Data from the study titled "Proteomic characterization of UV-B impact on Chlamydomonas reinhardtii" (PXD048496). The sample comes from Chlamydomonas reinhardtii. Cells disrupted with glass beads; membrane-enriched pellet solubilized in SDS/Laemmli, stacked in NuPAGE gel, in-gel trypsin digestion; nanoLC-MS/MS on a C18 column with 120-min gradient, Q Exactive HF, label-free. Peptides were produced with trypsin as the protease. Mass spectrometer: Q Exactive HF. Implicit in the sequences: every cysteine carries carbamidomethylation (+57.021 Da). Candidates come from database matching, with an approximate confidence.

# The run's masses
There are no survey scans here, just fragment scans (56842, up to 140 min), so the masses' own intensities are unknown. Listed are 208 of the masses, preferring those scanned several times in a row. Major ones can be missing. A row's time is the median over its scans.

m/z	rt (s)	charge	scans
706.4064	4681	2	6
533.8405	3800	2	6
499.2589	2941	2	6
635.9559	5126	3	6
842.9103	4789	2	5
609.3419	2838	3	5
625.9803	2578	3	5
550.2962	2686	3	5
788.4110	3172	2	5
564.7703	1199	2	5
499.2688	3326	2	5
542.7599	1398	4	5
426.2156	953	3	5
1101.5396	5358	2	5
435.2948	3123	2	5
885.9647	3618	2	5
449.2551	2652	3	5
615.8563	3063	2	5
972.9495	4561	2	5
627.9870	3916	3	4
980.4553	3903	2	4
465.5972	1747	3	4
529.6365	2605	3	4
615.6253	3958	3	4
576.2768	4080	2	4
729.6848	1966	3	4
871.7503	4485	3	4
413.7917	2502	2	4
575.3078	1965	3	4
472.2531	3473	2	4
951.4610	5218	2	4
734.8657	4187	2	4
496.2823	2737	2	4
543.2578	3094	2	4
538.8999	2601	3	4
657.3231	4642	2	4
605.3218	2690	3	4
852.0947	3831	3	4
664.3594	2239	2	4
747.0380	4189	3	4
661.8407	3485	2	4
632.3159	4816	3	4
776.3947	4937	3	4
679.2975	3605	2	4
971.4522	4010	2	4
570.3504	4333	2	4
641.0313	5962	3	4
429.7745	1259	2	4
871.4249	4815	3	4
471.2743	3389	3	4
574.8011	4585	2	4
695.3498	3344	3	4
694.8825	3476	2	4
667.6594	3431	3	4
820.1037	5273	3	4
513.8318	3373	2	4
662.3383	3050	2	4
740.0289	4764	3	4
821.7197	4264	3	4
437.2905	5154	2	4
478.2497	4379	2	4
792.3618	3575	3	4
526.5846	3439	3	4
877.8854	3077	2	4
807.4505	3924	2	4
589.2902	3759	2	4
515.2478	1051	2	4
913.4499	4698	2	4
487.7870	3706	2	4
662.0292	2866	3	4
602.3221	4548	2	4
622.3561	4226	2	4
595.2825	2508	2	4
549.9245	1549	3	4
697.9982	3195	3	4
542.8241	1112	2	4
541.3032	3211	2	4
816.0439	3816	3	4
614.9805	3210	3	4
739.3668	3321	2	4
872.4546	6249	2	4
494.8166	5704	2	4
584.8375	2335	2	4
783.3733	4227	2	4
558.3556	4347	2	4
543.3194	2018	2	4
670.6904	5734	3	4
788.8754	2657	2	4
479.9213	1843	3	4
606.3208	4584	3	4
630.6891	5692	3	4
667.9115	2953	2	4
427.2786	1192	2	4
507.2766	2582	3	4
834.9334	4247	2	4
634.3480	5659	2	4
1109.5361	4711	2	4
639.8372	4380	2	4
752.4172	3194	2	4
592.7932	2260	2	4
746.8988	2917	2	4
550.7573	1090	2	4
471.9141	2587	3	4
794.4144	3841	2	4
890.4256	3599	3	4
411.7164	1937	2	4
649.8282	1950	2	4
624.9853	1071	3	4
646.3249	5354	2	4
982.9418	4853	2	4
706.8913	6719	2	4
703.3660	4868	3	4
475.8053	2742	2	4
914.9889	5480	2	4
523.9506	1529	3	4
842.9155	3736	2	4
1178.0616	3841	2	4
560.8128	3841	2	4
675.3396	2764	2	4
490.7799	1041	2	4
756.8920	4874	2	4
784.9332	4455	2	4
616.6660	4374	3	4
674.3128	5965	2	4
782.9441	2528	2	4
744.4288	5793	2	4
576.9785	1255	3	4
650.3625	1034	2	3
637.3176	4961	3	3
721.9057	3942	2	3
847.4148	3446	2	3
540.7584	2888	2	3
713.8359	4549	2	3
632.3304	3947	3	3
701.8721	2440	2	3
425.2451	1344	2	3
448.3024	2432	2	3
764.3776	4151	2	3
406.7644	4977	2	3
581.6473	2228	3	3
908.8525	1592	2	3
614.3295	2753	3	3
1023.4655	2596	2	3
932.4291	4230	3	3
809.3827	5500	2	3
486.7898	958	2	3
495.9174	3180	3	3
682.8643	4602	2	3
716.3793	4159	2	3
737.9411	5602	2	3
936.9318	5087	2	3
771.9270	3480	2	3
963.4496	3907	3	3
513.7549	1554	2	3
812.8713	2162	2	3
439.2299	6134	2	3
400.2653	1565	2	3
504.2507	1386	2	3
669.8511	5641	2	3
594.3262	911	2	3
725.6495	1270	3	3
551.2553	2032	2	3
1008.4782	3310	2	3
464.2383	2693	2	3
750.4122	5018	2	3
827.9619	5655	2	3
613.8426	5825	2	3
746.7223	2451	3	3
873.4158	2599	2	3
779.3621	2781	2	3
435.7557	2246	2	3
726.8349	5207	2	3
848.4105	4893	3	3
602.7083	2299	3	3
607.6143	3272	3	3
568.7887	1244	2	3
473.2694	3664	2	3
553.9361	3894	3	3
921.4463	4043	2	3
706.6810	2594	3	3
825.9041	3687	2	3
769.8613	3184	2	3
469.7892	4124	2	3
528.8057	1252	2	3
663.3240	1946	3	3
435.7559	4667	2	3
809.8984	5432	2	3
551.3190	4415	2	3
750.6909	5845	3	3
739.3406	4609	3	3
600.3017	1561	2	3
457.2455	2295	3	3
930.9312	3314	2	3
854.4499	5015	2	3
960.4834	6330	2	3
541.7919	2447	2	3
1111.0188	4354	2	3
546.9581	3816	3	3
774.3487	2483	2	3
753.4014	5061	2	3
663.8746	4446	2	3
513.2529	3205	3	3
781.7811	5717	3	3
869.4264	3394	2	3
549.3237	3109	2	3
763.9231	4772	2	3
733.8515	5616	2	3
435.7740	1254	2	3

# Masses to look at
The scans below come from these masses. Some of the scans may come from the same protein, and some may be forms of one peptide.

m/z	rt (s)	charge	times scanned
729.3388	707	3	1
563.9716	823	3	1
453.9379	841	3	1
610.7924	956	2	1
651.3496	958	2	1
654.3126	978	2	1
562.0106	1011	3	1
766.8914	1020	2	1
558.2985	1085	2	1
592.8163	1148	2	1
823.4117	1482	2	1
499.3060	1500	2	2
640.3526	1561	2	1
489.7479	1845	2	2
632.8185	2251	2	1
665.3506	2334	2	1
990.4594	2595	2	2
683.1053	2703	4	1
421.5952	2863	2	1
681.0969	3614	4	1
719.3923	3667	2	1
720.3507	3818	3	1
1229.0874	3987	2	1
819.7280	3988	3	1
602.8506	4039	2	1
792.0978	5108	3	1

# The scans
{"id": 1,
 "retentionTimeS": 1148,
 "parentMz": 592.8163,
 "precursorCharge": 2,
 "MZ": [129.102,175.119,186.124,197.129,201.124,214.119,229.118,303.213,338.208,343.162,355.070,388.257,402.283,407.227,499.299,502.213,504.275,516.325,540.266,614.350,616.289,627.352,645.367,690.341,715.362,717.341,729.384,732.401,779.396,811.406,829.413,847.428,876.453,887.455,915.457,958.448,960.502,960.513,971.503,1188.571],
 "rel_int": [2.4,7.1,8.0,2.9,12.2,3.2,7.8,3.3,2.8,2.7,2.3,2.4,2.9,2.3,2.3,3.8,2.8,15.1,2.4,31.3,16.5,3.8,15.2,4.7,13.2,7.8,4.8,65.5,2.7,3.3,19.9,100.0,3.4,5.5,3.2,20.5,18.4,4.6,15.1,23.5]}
Explained peaks: 175.119 = y1, 303.213 = y2, 402.283 = y3, 516.325 = y4, 645.367 = y5, 732.401 = y6, 847.428 = y7, 960.513 = y8, 338.208 = b3, 540.266 = b5, 499.299 = y4-NH3, 627.352 = y5-H2O, 829.413 = y7-H2O, 197.129 = a2, 186.124 = internal NV-CO, 201.124 = internal LD-CO, 214.119 = internal NV, 229.118 = internal LD, 343.162 = internal ENV
Match: [-17.0265]-QLLDSENVKR, near certain, 99%

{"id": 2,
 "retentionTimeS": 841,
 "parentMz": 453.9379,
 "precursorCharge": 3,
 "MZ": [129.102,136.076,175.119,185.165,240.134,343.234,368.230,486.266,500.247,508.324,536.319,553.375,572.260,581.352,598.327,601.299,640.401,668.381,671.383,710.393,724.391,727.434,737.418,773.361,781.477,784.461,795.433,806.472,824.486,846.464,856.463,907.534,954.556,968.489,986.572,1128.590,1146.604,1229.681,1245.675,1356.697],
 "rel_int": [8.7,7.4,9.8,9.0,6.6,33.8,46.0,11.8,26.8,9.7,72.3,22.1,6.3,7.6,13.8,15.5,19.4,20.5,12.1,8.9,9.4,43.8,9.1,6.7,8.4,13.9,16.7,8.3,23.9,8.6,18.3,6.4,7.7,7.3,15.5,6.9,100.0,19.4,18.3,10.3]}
Explained peaks: 343.234 = y3, 553.375 = y5, 640.401 = y6, 727.434 = y7, 824.486 = y8, 368.230 = b4, 536.319 = b6, 129.102 = y1-H2O, 806.472 = y8-H2O, 508.324 = a6, 240.134 = internal PAA
Match: KPAAPAPSSPLPVK, very likely, 90%

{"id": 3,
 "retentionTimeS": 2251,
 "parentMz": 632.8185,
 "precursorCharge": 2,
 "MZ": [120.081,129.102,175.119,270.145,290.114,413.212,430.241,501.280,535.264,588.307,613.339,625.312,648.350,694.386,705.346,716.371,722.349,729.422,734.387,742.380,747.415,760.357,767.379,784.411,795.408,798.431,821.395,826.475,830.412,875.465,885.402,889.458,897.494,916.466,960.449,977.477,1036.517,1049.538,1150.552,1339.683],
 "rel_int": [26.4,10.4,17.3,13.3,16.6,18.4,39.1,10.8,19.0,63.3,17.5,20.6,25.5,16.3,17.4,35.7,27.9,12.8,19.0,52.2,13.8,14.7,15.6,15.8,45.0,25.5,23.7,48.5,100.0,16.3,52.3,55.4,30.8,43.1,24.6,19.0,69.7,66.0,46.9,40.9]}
Explained peaks: 175.119 = y1, 613.339 = y6, 742.380 = y7, 889.458 = y8, 1036.517 = y9, 120.081 = imm F
Match: EVFFEANGVPR, very likely, 90%

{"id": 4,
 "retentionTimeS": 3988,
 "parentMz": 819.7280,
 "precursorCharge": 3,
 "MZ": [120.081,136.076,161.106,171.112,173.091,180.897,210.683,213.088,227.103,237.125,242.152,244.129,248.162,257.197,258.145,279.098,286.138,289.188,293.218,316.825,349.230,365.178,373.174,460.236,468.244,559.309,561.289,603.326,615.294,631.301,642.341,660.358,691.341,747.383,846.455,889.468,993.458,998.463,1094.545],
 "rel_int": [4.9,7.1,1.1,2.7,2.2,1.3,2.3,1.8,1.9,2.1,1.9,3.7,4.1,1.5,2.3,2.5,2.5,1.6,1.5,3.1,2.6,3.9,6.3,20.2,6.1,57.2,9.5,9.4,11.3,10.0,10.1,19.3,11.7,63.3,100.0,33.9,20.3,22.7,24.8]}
Explained peaks: 559.309 = y5, 660.358 = y6, 747.383 = y7, 846.455 = y8, 173.091 = b2, 244.129 = b3, 373.174 = b4, 615.294 = b6, 258.145 = y2-H2O, 642.341 = y6-H2O, 468.244 = b5-H2O, 171.112 = internal AV, 279.098 = internal YD, 286.138 = internal DAV, 120.081 = imm F, 136.076 = imm Y
Match: TAAELEADQSFYDAVVSTPSVEK, very likely, 90%

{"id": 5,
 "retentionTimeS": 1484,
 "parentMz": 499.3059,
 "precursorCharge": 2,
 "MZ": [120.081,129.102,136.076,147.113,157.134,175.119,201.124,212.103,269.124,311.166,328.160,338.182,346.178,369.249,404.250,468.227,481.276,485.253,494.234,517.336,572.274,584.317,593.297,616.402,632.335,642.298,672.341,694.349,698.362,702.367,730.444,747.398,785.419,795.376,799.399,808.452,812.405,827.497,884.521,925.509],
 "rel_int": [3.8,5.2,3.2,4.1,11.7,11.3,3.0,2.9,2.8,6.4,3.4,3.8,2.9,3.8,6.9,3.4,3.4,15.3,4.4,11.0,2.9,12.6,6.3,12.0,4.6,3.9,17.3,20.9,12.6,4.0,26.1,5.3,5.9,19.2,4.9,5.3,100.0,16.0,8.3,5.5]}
Explained peaks: 147.113 = y1, 404.250 = y4, 517.336 = y5, 616.402 = y6, 730.444 = y7, 827.497 = y8, 884.521 = y9, 481.276 = b5, 129.102 = y1-H2O, 269.124 = internal GPN
Match: LGPNVIASVK, near certain, 99%

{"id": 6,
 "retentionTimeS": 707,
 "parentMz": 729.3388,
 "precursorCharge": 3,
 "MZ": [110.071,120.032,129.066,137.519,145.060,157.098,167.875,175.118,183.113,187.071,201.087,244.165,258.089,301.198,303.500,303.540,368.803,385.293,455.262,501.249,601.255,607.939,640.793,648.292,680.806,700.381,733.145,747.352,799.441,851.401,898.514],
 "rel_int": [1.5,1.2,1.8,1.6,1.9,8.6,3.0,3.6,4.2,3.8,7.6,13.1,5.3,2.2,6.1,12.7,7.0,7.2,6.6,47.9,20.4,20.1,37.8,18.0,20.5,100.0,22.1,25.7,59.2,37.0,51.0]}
Explained peaks: 244.165 = y2, 501.249 = y4, 700.381 = y6, 799.441 = y7, 898.514 = y8, 157.098 = b2, 601.255 = b6, 129.066 = internal GA, 145.060 = internal GS, 187.071 = internal GE, 201.087 = internal AE, 258.089 = internal PC
Match: VGAEEDGSGEGDGQVVAKPCPK, very likely, 90%

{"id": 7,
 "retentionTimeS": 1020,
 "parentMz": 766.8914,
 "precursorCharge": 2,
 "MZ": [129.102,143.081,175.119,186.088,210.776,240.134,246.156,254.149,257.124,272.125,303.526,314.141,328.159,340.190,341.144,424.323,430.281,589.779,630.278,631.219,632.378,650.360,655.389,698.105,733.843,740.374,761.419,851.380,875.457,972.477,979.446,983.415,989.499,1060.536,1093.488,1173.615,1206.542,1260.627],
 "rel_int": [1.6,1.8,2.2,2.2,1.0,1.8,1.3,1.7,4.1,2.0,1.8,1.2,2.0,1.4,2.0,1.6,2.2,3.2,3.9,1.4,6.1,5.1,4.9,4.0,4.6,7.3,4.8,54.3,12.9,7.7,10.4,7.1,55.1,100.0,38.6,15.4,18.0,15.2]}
Explained peaks: 175.119 = y1, 246.156 = y2, 430.281 = y4, 632.378 = y6, 761.419 = y7, 875.457 = y8, 989.499 = y9, 1060.536 = y10, 1173.615 = y11, 143.081 = b2, 272.125 = b3, 972.477 = y9-NH3, 341.144 = b4-H2O, 186.088 = internal AN
Match: AAESLANNETTALAR as its M+1 isotope, near certain, 99%

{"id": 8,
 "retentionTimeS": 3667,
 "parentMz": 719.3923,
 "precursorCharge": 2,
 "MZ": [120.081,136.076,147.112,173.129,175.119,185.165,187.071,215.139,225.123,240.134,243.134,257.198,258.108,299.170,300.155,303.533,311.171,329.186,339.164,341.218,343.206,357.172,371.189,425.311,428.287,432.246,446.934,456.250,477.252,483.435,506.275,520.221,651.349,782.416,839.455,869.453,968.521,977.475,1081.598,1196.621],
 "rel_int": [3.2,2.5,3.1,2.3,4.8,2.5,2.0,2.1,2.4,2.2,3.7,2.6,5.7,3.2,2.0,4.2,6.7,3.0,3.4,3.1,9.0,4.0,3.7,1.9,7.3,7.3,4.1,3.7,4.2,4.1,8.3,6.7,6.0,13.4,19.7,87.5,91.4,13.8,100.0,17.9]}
Explained peaks: 175.119 = y1, 343.206 = y3, 506.275 = y4, 782.416 = y6, 869.453 = y7, 968.521 = y8, 1081.598 = y9, 187.071 = b2, 258.108 = b3, 357.172 = b4, 339.164 = b4-H2O, 341.218 = internal GAVL, 136.076 = imm Y
Match: EGAVLVSYLYPAR, near certain, 99%

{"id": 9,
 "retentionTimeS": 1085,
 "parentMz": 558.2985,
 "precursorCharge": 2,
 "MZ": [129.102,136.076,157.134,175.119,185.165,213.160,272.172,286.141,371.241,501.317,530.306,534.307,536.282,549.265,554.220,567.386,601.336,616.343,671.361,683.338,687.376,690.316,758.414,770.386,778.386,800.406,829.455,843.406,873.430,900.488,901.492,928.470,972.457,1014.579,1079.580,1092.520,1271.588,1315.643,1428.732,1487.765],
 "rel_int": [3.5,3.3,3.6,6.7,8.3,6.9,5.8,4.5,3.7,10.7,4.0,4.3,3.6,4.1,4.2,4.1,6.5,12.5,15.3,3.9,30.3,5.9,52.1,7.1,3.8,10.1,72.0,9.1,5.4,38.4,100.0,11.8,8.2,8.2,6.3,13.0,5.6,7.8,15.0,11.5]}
Explained peaks: 175.119 = y1, 687.376 = y6, 758.414 = y7, 829.455 = y8, 286.141 = b3
Match: DAVAAQLAEAR as its M+1 isotope, toss-up, 60%

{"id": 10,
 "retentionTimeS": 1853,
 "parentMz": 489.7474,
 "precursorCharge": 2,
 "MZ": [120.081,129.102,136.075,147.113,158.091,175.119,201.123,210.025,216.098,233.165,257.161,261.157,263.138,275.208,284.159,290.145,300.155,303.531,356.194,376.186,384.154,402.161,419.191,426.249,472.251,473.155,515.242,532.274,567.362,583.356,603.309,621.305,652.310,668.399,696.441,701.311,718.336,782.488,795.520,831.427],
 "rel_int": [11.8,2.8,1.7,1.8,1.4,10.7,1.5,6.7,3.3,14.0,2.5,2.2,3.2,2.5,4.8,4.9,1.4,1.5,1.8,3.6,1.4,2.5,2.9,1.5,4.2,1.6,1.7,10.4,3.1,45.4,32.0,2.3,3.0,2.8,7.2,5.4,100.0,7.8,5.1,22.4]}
Explained peaks: 175.119 = y1, 290.145 = y2, 419.191 = y3, 532.274 = y4, 603.309 = y5, 718.336 = y6, 831.427 = y7, 261.157 = b2, 376.186 = b3, 158.091 = y1-NH3, 402.161 = y3-NH3, 515.242 = y4-NH3, 701.311 = y6-NH3, 233.165 = a2, 300.155 = internal LDA, 120.081 = imm F
Match: FLDALEDR, near certain, 99%

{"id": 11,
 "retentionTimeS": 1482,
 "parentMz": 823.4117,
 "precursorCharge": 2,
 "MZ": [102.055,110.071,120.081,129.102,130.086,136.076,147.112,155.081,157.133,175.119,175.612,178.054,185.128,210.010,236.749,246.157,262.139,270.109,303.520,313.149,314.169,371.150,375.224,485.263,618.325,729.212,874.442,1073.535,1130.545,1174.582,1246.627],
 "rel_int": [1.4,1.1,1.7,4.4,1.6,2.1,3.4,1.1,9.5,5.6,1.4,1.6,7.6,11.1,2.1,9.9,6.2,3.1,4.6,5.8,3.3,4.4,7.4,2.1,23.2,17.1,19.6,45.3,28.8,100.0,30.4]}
Explained peaks: 147.112 = y1, 262.139 = y2, 375.224 = y3, 618.325 = y5, 874.442 = y7, 1073.535 = y9, 1174.582 = y10, 185.128 = b2, 314.169 = b3, 129.102 = y1-H2O, 130.086 = y1-NH3, 157.133 = a2, 102.055 = imm E
Match: AIESATAQQQGWLDK, near certain, 99%

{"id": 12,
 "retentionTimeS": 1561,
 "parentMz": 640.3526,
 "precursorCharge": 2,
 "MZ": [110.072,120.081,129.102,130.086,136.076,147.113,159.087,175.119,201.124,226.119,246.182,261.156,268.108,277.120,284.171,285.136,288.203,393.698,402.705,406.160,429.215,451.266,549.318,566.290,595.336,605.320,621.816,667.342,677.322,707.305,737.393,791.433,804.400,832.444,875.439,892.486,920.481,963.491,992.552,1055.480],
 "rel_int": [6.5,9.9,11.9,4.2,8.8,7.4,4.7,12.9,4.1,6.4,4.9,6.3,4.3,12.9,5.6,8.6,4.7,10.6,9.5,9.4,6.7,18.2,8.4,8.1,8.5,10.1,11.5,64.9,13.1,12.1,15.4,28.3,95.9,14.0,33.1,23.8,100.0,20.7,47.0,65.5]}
Explained peaks: 147.113 = y1, 261.156 = y2, 284.171 = b2, 549.318 = b5, 791.433 = b7, 920.481 = b8, 129.102 = y1-H2O, 130.086 = y1-NH3, 892.486 = a8
Match: [+27.9949]-VRPPALEEVNK, likely, 75%

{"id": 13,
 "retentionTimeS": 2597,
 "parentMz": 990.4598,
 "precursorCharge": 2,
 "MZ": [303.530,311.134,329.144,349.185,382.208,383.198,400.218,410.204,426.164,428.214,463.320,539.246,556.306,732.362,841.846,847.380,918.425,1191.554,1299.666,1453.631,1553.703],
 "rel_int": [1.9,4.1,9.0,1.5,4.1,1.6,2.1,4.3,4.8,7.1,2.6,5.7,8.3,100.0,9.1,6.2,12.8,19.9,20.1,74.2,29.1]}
Explained peaks: 349.185 = y3, 732.362 = y8, 847.380 = y9, 918.425 = y10, 1191.554 = y12, 1453.631 = y14, 329.144 = b3, 428.214 = b4, 311.134 = b3-H2O, 410.204 = b4-H2O, 400.218 = a4
Match: EAQVVFDCIADPASGASSR, very likely, 90%

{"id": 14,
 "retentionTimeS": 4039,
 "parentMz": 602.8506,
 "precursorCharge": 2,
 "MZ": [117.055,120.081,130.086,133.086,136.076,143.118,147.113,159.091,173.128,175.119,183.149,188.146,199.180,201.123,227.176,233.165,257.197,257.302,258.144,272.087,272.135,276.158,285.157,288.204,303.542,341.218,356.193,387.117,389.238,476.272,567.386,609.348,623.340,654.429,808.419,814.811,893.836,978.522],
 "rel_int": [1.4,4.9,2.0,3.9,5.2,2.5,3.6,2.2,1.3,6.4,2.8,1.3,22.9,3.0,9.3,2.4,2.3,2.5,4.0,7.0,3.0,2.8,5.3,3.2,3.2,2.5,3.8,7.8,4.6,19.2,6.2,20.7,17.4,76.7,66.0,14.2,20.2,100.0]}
Explained peaks: 147.113 = y1, 276.158 = y2, 389.238 = y3, 476.272 = y4, 623.340 = y5, 808.419 = y7, 978.522 = y9, 227.176 = b2, 130.086 = y1-NH3, 258.144 = y2-H2O, 199.180 = a2, 173.128 = internal SL-CO, 201.123 = internal SL, 285.157 = internal GIN, 356.193 = internal GINA, 120.081 = imm F
Match: LLGINAFSLEK, near certain, 99%

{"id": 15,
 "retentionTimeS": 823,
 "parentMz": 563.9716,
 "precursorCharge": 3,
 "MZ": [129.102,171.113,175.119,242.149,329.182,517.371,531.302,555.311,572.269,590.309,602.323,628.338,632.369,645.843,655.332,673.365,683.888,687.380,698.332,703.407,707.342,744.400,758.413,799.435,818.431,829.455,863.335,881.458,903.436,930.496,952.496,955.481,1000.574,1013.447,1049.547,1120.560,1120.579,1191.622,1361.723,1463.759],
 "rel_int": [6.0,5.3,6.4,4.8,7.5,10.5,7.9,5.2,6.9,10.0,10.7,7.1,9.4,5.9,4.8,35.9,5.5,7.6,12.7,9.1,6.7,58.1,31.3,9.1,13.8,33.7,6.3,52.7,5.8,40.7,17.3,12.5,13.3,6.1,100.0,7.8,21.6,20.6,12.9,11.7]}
Explained peaks: 602.323 = y8, 673.365 = y9, 744.400 = y10, 881.458 = y11, 952.496 = y12, 1049.547 = y13, 1120.579 = y14, 1191.622 = y15, 645.843 = y16 2+, 1361.723 = y17, 329.182 = b3, 129.102 = y1-H2O, 171.113 = internal AV, 242.149 = internal LQ
Match: SLQAVAAPAHAAAGAAGGAK, near certain, 99%

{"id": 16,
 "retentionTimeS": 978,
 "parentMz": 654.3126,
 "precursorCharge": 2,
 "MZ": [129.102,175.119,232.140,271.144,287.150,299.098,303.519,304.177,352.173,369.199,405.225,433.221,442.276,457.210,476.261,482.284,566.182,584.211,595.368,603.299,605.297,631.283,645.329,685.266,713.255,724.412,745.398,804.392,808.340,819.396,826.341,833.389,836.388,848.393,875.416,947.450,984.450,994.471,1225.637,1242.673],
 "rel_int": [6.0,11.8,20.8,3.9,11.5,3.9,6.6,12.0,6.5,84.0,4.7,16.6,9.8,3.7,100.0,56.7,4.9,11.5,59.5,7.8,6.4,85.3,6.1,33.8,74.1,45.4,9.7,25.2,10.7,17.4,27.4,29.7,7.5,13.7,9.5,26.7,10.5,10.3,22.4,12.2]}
Explained peaks: 175.119 = y1, 369.199 = y3, 482.284 = y4, 595.368 = y5, 713.255 = b5, 826.341 = b6, 352.173 = y3-NH3, 808.340 = b6-H2O, 685.266 = a5
Match: WTM[+15.9949]YDILGHR, very likely, 90%

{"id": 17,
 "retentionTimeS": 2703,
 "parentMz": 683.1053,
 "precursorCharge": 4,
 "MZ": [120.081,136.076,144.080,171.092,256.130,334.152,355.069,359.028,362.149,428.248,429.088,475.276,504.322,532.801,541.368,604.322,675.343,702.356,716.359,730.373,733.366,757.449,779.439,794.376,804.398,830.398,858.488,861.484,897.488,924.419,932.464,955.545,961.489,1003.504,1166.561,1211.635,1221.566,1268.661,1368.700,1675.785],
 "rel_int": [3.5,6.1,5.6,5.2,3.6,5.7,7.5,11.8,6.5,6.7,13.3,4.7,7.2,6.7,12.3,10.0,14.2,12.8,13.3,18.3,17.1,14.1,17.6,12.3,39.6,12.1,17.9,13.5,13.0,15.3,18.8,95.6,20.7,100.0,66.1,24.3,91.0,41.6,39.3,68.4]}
Explained peaks: 541.368 = y5, 757.449 = y7, 858.488 = y8, 955.545 = y9, 1211.635 = b11, 1268.661 = b12, 716.359 = b13 2+, 1675.785 = b15, 120.081 = b2-H2O 2+, 171.092 = b3-NH3 2+, 136.076 = imm Y
Match: KQTDRPAVSIDGYEDVPTSEPALLK, very likely, 90%

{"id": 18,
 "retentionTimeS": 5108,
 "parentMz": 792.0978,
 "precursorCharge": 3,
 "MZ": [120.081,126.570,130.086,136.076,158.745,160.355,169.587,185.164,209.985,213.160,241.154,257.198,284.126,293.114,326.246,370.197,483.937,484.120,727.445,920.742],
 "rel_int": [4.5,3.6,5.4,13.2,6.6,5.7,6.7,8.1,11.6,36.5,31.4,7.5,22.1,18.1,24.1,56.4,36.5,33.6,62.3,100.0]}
Explained peaks: 727.445 = y7, 213.160 = b2, 326.246 = b3, 130.086 = y1-NH3, 185.164 = a2, 136.076 = imm Y
Match: VIIVPGYGMAVANAQYPVAELAK, toss-up, 60%

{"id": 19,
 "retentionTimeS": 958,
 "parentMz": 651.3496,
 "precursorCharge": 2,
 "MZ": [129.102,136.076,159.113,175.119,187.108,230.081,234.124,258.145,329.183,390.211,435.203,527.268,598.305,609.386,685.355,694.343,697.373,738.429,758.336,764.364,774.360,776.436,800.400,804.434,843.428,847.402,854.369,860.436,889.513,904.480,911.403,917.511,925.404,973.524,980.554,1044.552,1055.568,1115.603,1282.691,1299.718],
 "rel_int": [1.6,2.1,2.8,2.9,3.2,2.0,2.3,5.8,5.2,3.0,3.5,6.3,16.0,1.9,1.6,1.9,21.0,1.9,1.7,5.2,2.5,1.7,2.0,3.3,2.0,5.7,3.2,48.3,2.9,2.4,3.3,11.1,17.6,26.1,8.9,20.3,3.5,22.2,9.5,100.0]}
Explained peaks: 175.119 = y1, 390.211 = y4, 527.268 = y5, 598.305 = y6, 697.373 = y7, 860.436 = y8, 973.524 = y9, 1044.552 = y10, 1115.603 = y11, 187.108 = b2, 258.145 = b3, 329.183 = b4, 159.113 = a2, 136.076 = imm Y
Match: SVAALYVAHSAGR, near certain, 99%
Likely co-fragmented peptide: YRELELIHAR (2+, m/z 650.36): 609.386 = y5, 738.429 = y6, 917.511 = b7, 980.554 = y8

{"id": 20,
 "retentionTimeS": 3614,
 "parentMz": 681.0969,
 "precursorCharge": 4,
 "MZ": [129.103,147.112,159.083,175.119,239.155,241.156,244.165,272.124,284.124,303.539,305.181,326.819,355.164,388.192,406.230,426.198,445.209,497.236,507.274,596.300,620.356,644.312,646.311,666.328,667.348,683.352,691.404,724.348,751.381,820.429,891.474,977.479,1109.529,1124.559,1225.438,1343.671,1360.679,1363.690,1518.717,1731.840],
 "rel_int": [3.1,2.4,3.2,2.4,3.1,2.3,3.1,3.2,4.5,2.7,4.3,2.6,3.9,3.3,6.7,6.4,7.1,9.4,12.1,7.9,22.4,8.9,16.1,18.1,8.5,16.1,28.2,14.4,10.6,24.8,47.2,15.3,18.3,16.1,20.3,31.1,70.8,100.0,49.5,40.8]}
Explained peaks: 147.112 = y1, 305.181 = y3, 406.230 = y4, 507.274 = y5, 620.356 = y6, 691.404 = y7, 820.429 = y8, 891.474 = y9, 355.164 = b4, 426.198 = b5, 497.236 = b6, 667.348 = b8, 1518.717 = b16, 1731.840 = b19, 129.103 = y1-H2O, 272.124 = internal DVG, 284.124 = internal PAD
Match: APADAAAVAGTHQEIDVGGVAEALTTASK, near certain, 98%

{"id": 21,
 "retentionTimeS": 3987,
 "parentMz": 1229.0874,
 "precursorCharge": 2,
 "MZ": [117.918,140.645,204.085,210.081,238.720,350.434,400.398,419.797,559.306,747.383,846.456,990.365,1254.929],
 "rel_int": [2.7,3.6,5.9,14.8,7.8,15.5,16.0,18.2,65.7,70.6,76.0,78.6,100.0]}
Same neutral mass as scan 4, in a different charge state and at about the same time. Shared peaks include that scan's y5, y7 and y8.
Explained peaks: 559.306 = y5, 747.383 = y7, 846.456 = y8
Match: TAAELEADQSFYDAVVSTPSVEK, toss-up, 60%

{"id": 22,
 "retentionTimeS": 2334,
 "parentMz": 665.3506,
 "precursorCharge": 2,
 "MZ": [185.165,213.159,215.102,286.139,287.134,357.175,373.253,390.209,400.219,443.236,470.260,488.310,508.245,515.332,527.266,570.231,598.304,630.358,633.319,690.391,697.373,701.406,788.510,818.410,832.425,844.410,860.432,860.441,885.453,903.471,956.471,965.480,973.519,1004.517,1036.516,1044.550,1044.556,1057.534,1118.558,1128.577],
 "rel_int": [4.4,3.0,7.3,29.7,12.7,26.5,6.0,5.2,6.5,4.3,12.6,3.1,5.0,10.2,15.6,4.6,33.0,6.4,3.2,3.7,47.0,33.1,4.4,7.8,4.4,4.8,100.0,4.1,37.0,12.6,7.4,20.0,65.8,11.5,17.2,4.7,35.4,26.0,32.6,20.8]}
Against scan 19, this peptide measures about 28.00 Da heavier. Shared peaks include scan 19's y4, y5, y6, y7, y8, y9 and y10. Moved by the same mass: that scan's b3 to 286.139, b4 to 357.175.
Explained peaks: 390.209 = y4, 527.266 = y5, 598.304 = y6, 697.373 = y7, 860.441 = y8, 973.519 = y9, 1044.556 = y10, 215.102 = b2, 286.139 = b3, 357.175 = b4, 470.260 = b5, 633.319 = b6
Match: [+27.9949]-SVAALYVAHSAGR, likely, 75% / S[+27.9949]VAALYVAHSAGR, long shot, 5%

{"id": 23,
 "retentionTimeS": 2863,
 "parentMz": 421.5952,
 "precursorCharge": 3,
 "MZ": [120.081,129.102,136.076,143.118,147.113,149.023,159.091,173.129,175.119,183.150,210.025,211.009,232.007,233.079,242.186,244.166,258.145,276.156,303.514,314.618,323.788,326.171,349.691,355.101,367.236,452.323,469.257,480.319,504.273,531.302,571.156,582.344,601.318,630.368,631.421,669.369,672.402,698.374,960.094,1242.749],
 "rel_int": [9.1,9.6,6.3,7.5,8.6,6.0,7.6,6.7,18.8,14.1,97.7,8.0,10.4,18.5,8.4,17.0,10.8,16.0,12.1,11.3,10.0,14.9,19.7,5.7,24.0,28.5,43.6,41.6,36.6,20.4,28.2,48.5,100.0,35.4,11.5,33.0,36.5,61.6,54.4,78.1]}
Explained peaks: 147.113 = y1, 276.156 = y2, 504.273 = y4, 601.318 = y5, 698.374 = y6, 349.691 = y6 2+, 242.186 = b2, 452.323 = b4, 129.102 = y1-H2O, 258.145 = y2-H2O, 326.171 = internal PLD
Match: IKIPLPPLDEK, near certain, 99%

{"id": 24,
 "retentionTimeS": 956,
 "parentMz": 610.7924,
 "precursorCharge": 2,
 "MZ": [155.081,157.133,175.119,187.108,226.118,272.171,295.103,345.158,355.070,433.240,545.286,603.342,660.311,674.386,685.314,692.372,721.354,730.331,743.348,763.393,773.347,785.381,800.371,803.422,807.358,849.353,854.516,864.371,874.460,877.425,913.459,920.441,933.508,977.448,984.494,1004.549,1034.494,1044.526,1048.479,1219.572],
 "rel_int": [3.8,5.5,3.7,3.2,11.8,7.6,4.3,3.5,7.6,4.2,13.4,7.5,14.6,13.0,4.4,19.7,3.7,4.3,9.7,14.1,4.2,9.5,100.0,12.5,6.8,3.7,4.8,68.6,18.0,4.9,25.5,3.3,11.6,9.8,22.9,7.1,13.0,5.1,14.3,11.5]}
Explained peaks: 175.119 = y1, 272.171 = y2, 545.286 = y4, 660.311 = y5, 807.358 = y6, 864.371 = y7, 977.448 = y8, 1048.479 = y9, 743.348 = y6-CH4SO, 800.371 = y7-CH4SO, 913.459 = y8-CH4SO, 984.494 = y9-CH4SO, 155.081 = b2-H2O, 226.118 = b3-H2O
Match: ATAIGM[+15.9949]DCIPR, near certain, 99%

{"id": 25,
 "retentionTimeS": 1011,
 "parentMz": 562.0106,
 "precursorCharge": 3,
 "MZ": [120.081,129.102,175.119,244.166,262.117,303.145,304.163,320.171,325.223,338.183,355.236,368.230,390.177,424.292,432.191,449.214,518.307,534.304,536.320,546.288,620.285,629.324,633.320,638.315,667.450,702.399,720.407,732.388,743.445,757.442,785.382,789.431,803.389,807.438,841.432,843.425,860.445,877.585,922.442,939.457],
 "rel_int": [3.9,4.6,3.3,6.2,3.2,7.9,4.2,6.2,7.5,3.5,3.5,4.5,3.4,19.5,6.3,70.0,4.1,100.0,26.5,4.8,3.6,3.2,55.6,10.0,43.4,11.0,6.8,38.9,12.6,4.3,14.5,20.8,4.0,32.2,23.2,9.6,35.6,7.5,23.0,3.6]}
Compared with scan 2, this peptide measures about 324.22 Da heavier. The peaks in common include scan 2's b4 and b6. Shifted by that mass: scan 2's y3 to 667.450 (y6 here), y5 to 877.585 (y8 here).
Explained peaks: 244.166 = y2, 667.450 = y6, 877.585 = y8, 368.230 = b4, 536.320 = b6, 720.407 = b8, 807.438 = b9, 129.102 = y1-H2O, 325.223 = y3-H2O, 518.307 = b6-H2O, 702.399 = b8-H2O, 789.431 = b9-H2O, 424.292 = internal PVKV
Match: KPAAPAPSSPLPVKVPK, very likely, 90%

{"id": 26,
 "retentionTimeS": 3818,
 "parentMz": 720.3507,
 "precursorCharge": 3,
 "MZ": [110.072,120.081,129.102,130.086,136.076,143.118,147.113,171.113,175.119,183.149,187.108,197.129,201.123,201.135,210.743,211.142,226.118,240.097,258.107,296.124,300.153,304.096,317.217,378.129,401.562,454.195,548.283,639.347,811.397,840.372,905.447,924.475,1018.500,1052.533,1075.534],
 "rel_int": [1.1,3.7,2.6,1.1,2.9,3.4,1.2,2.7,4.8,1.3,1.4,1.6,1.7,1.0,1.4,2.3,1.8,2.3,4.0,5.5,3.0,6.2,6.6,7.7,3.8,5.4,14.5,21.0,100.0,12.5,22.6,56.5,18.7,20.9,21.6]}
Explained peaks: 175.119 = y1, 639.347 = y5, 811.397 = y7, 924.475 = y8, 1052.533 = y9, 378.129 = b3, 143.118 = internal GL-CO, 171.113 = internal GL, 201.123 = internal LS, 240.097 = internal EQ-H2O, 258.107 = internal EQ, 120.081 = imm F, 136.076 = imm Y
Match: FDDVGLSATAEQLGDTYTVR as its M+1 isotope, very likely, 90%

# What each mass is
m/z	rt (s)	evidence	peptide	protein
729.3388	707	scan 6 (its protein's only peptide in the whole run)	VGAEEDGSGEGDGQVVAKPCPK	Hydroxyproline O-arabinosyltransferase-like domain-containing protein (A8JB80) (rests on one peptide)
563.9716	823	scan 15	SLQAVAAPAHAAAGAAGGAK	Uncharacterized protein (A0A2K3DJX6)
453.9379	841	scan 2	KPAAPAPSSPLPVK	Uncharacterized protein (A8IFN3)
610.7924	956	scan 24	ATAIGM[+15.9949]DCIPR	NAD(P) transhydrogenase, mitochondrial (A8JCP5)
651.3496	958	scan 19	SVAALYVAHSAGR	FAD-binding FR-type domain-containing protein (A0A2K3DF08)
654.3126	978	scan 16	WTM[+15.9949]YDILGHR	Uncharacterized protein (A0A2K3DJX6)
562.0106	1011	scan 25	KPAAPAPSSPLPVKVPK	Uncharacterized protein (A8IFN3)
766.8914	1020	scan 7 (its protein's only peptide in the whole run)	AAESLANNETTALAR as its M+1 isotope	Uncharacterized protein (A0A2K3D117) (rests on one peptide)
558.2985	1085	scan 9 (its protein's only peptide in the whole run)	DAVAAQLAEAR as its M+1 isotope (uncertain)	Uncharacterized protein (A0A2K3D117), if the peptide is right (rests on one peptide)
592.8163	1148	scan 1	[-17.0265]-QLLDSENVKR	Chalcone-flavonone isomerase family protein (A0A2K3D3T8)
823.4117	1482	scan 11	AIESATAQQQGWLDK	RCK N-terminal domain-containing protein (A0A2K3DU70)
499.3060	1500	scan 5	LGPNVIASVK	FAD-binding FR-type domain-containing protein (A0A2K3DF08)
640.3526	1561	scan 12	[+27.9949]-VRPPALEEVNK (uncertain)	NAD(P) transhydrogenase, mitochondrial (A8JCP5), if the peptide is right
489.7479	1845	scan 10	FLDALEDR	Chalcone-flavonone isomerase family protein (A0A2K3E5A4)
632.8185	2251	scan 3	EVFFEANGVPR	Uncharacterized protein (A0A2K3DMK8)
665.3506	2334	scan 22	[+27.9949]-SVAALYVAHSAGR (uncertain)	FAD-binding FR-type domain-containing protein (A0A2K3DF08), if the peptide is right
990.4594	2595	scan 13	EAQVVFDCIADPASGASSR	Uncharacterized protein (A0A2K3E125)
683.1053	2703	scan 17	KQTDRPAVSIDGYEDVPTSEPALLK	Granulins domain-containing protein (A8I5R9)
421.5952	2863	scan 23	IKIPLPPLDEK	Cullin family profile domain-containing protein (A0A2K3CR94)
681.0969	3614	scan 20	APADAAAVAGTHQEIDVGGVAEALTTASK	NAD(P) transhydrogenase, mitochondrial (A8JCP5)
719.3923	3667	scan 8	EGAVLVSYLYPAR	NAD(P) transhydrogenase, mitochondrial (A8JCP5)
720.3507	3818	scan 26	FDDVGLSATAEQLGDTYTVR as its M+1 isotope	Uncharacterized protein (A0A2K3DJX6)
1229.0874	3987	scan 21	TAAELEADQSFYDAVVSTPSVEK (uncertain)	Chalcone-flavonone isomerase family protein (A0A2K3E5A4), if the peptide is right
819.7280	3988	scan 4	TAAELEADQSFYDAVVSTPSVEK	Chalcone-flavonone isomerase family protein (A0A2K3E5A4)
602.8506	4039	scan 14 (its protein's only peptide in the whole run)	LLGINAFSLEK	CobW C-terminal domain-containing protein (A0A2K3DSM1) (rests on one peptide)
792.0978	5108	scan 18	VIIVPGYGMAVANAQYPVAELAK (uncertain)	NAD(P) transhydrogenase, mitochondrial (A8JCP5), if the peptide is right

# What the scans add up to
- Scans 2 and 25: 2 peptides of Uncharacterized protein (CHLRE_03g164000v5, A8IFN3). These scans cover residues 106-122 of its 233 residues.
- Scans 4 and 10: 2 peptides of Chalcone-flavonone isomerase family protein (CHLRE_01g007600v5, A0A2K3E5A4). These scans cover residues 124-146 and 162-169 of its 260 residues. Scan 21 may belong here too.
- Scans 5 and 19: 2 peptides of FAD-binding FR-type domain-containing protein (CHLRE_09g401515v5, A0A2K3DF08). These scans cover residues 68-77 and 265-277 of its 394 residues. Scan 22 may belong here too.
- Scans 8, 20 and 24: 3 peptides of NAD(P) transhydrogenase, mitochondrial (CHLRE_01g054500v5, A8JCP5). These scans cover residues 154-166, 179-189 and 904-932 of its 1094 residues. Scans 12 and 18 may belong here too.
- Scans 15, 16 and 26: 3 peptides of Uncharacterized protein (CHLRE_07g332300v5, A0A2K3DJX6). These scans cover residues 72-91, 105-124 and 458-467 of its 1176 residues.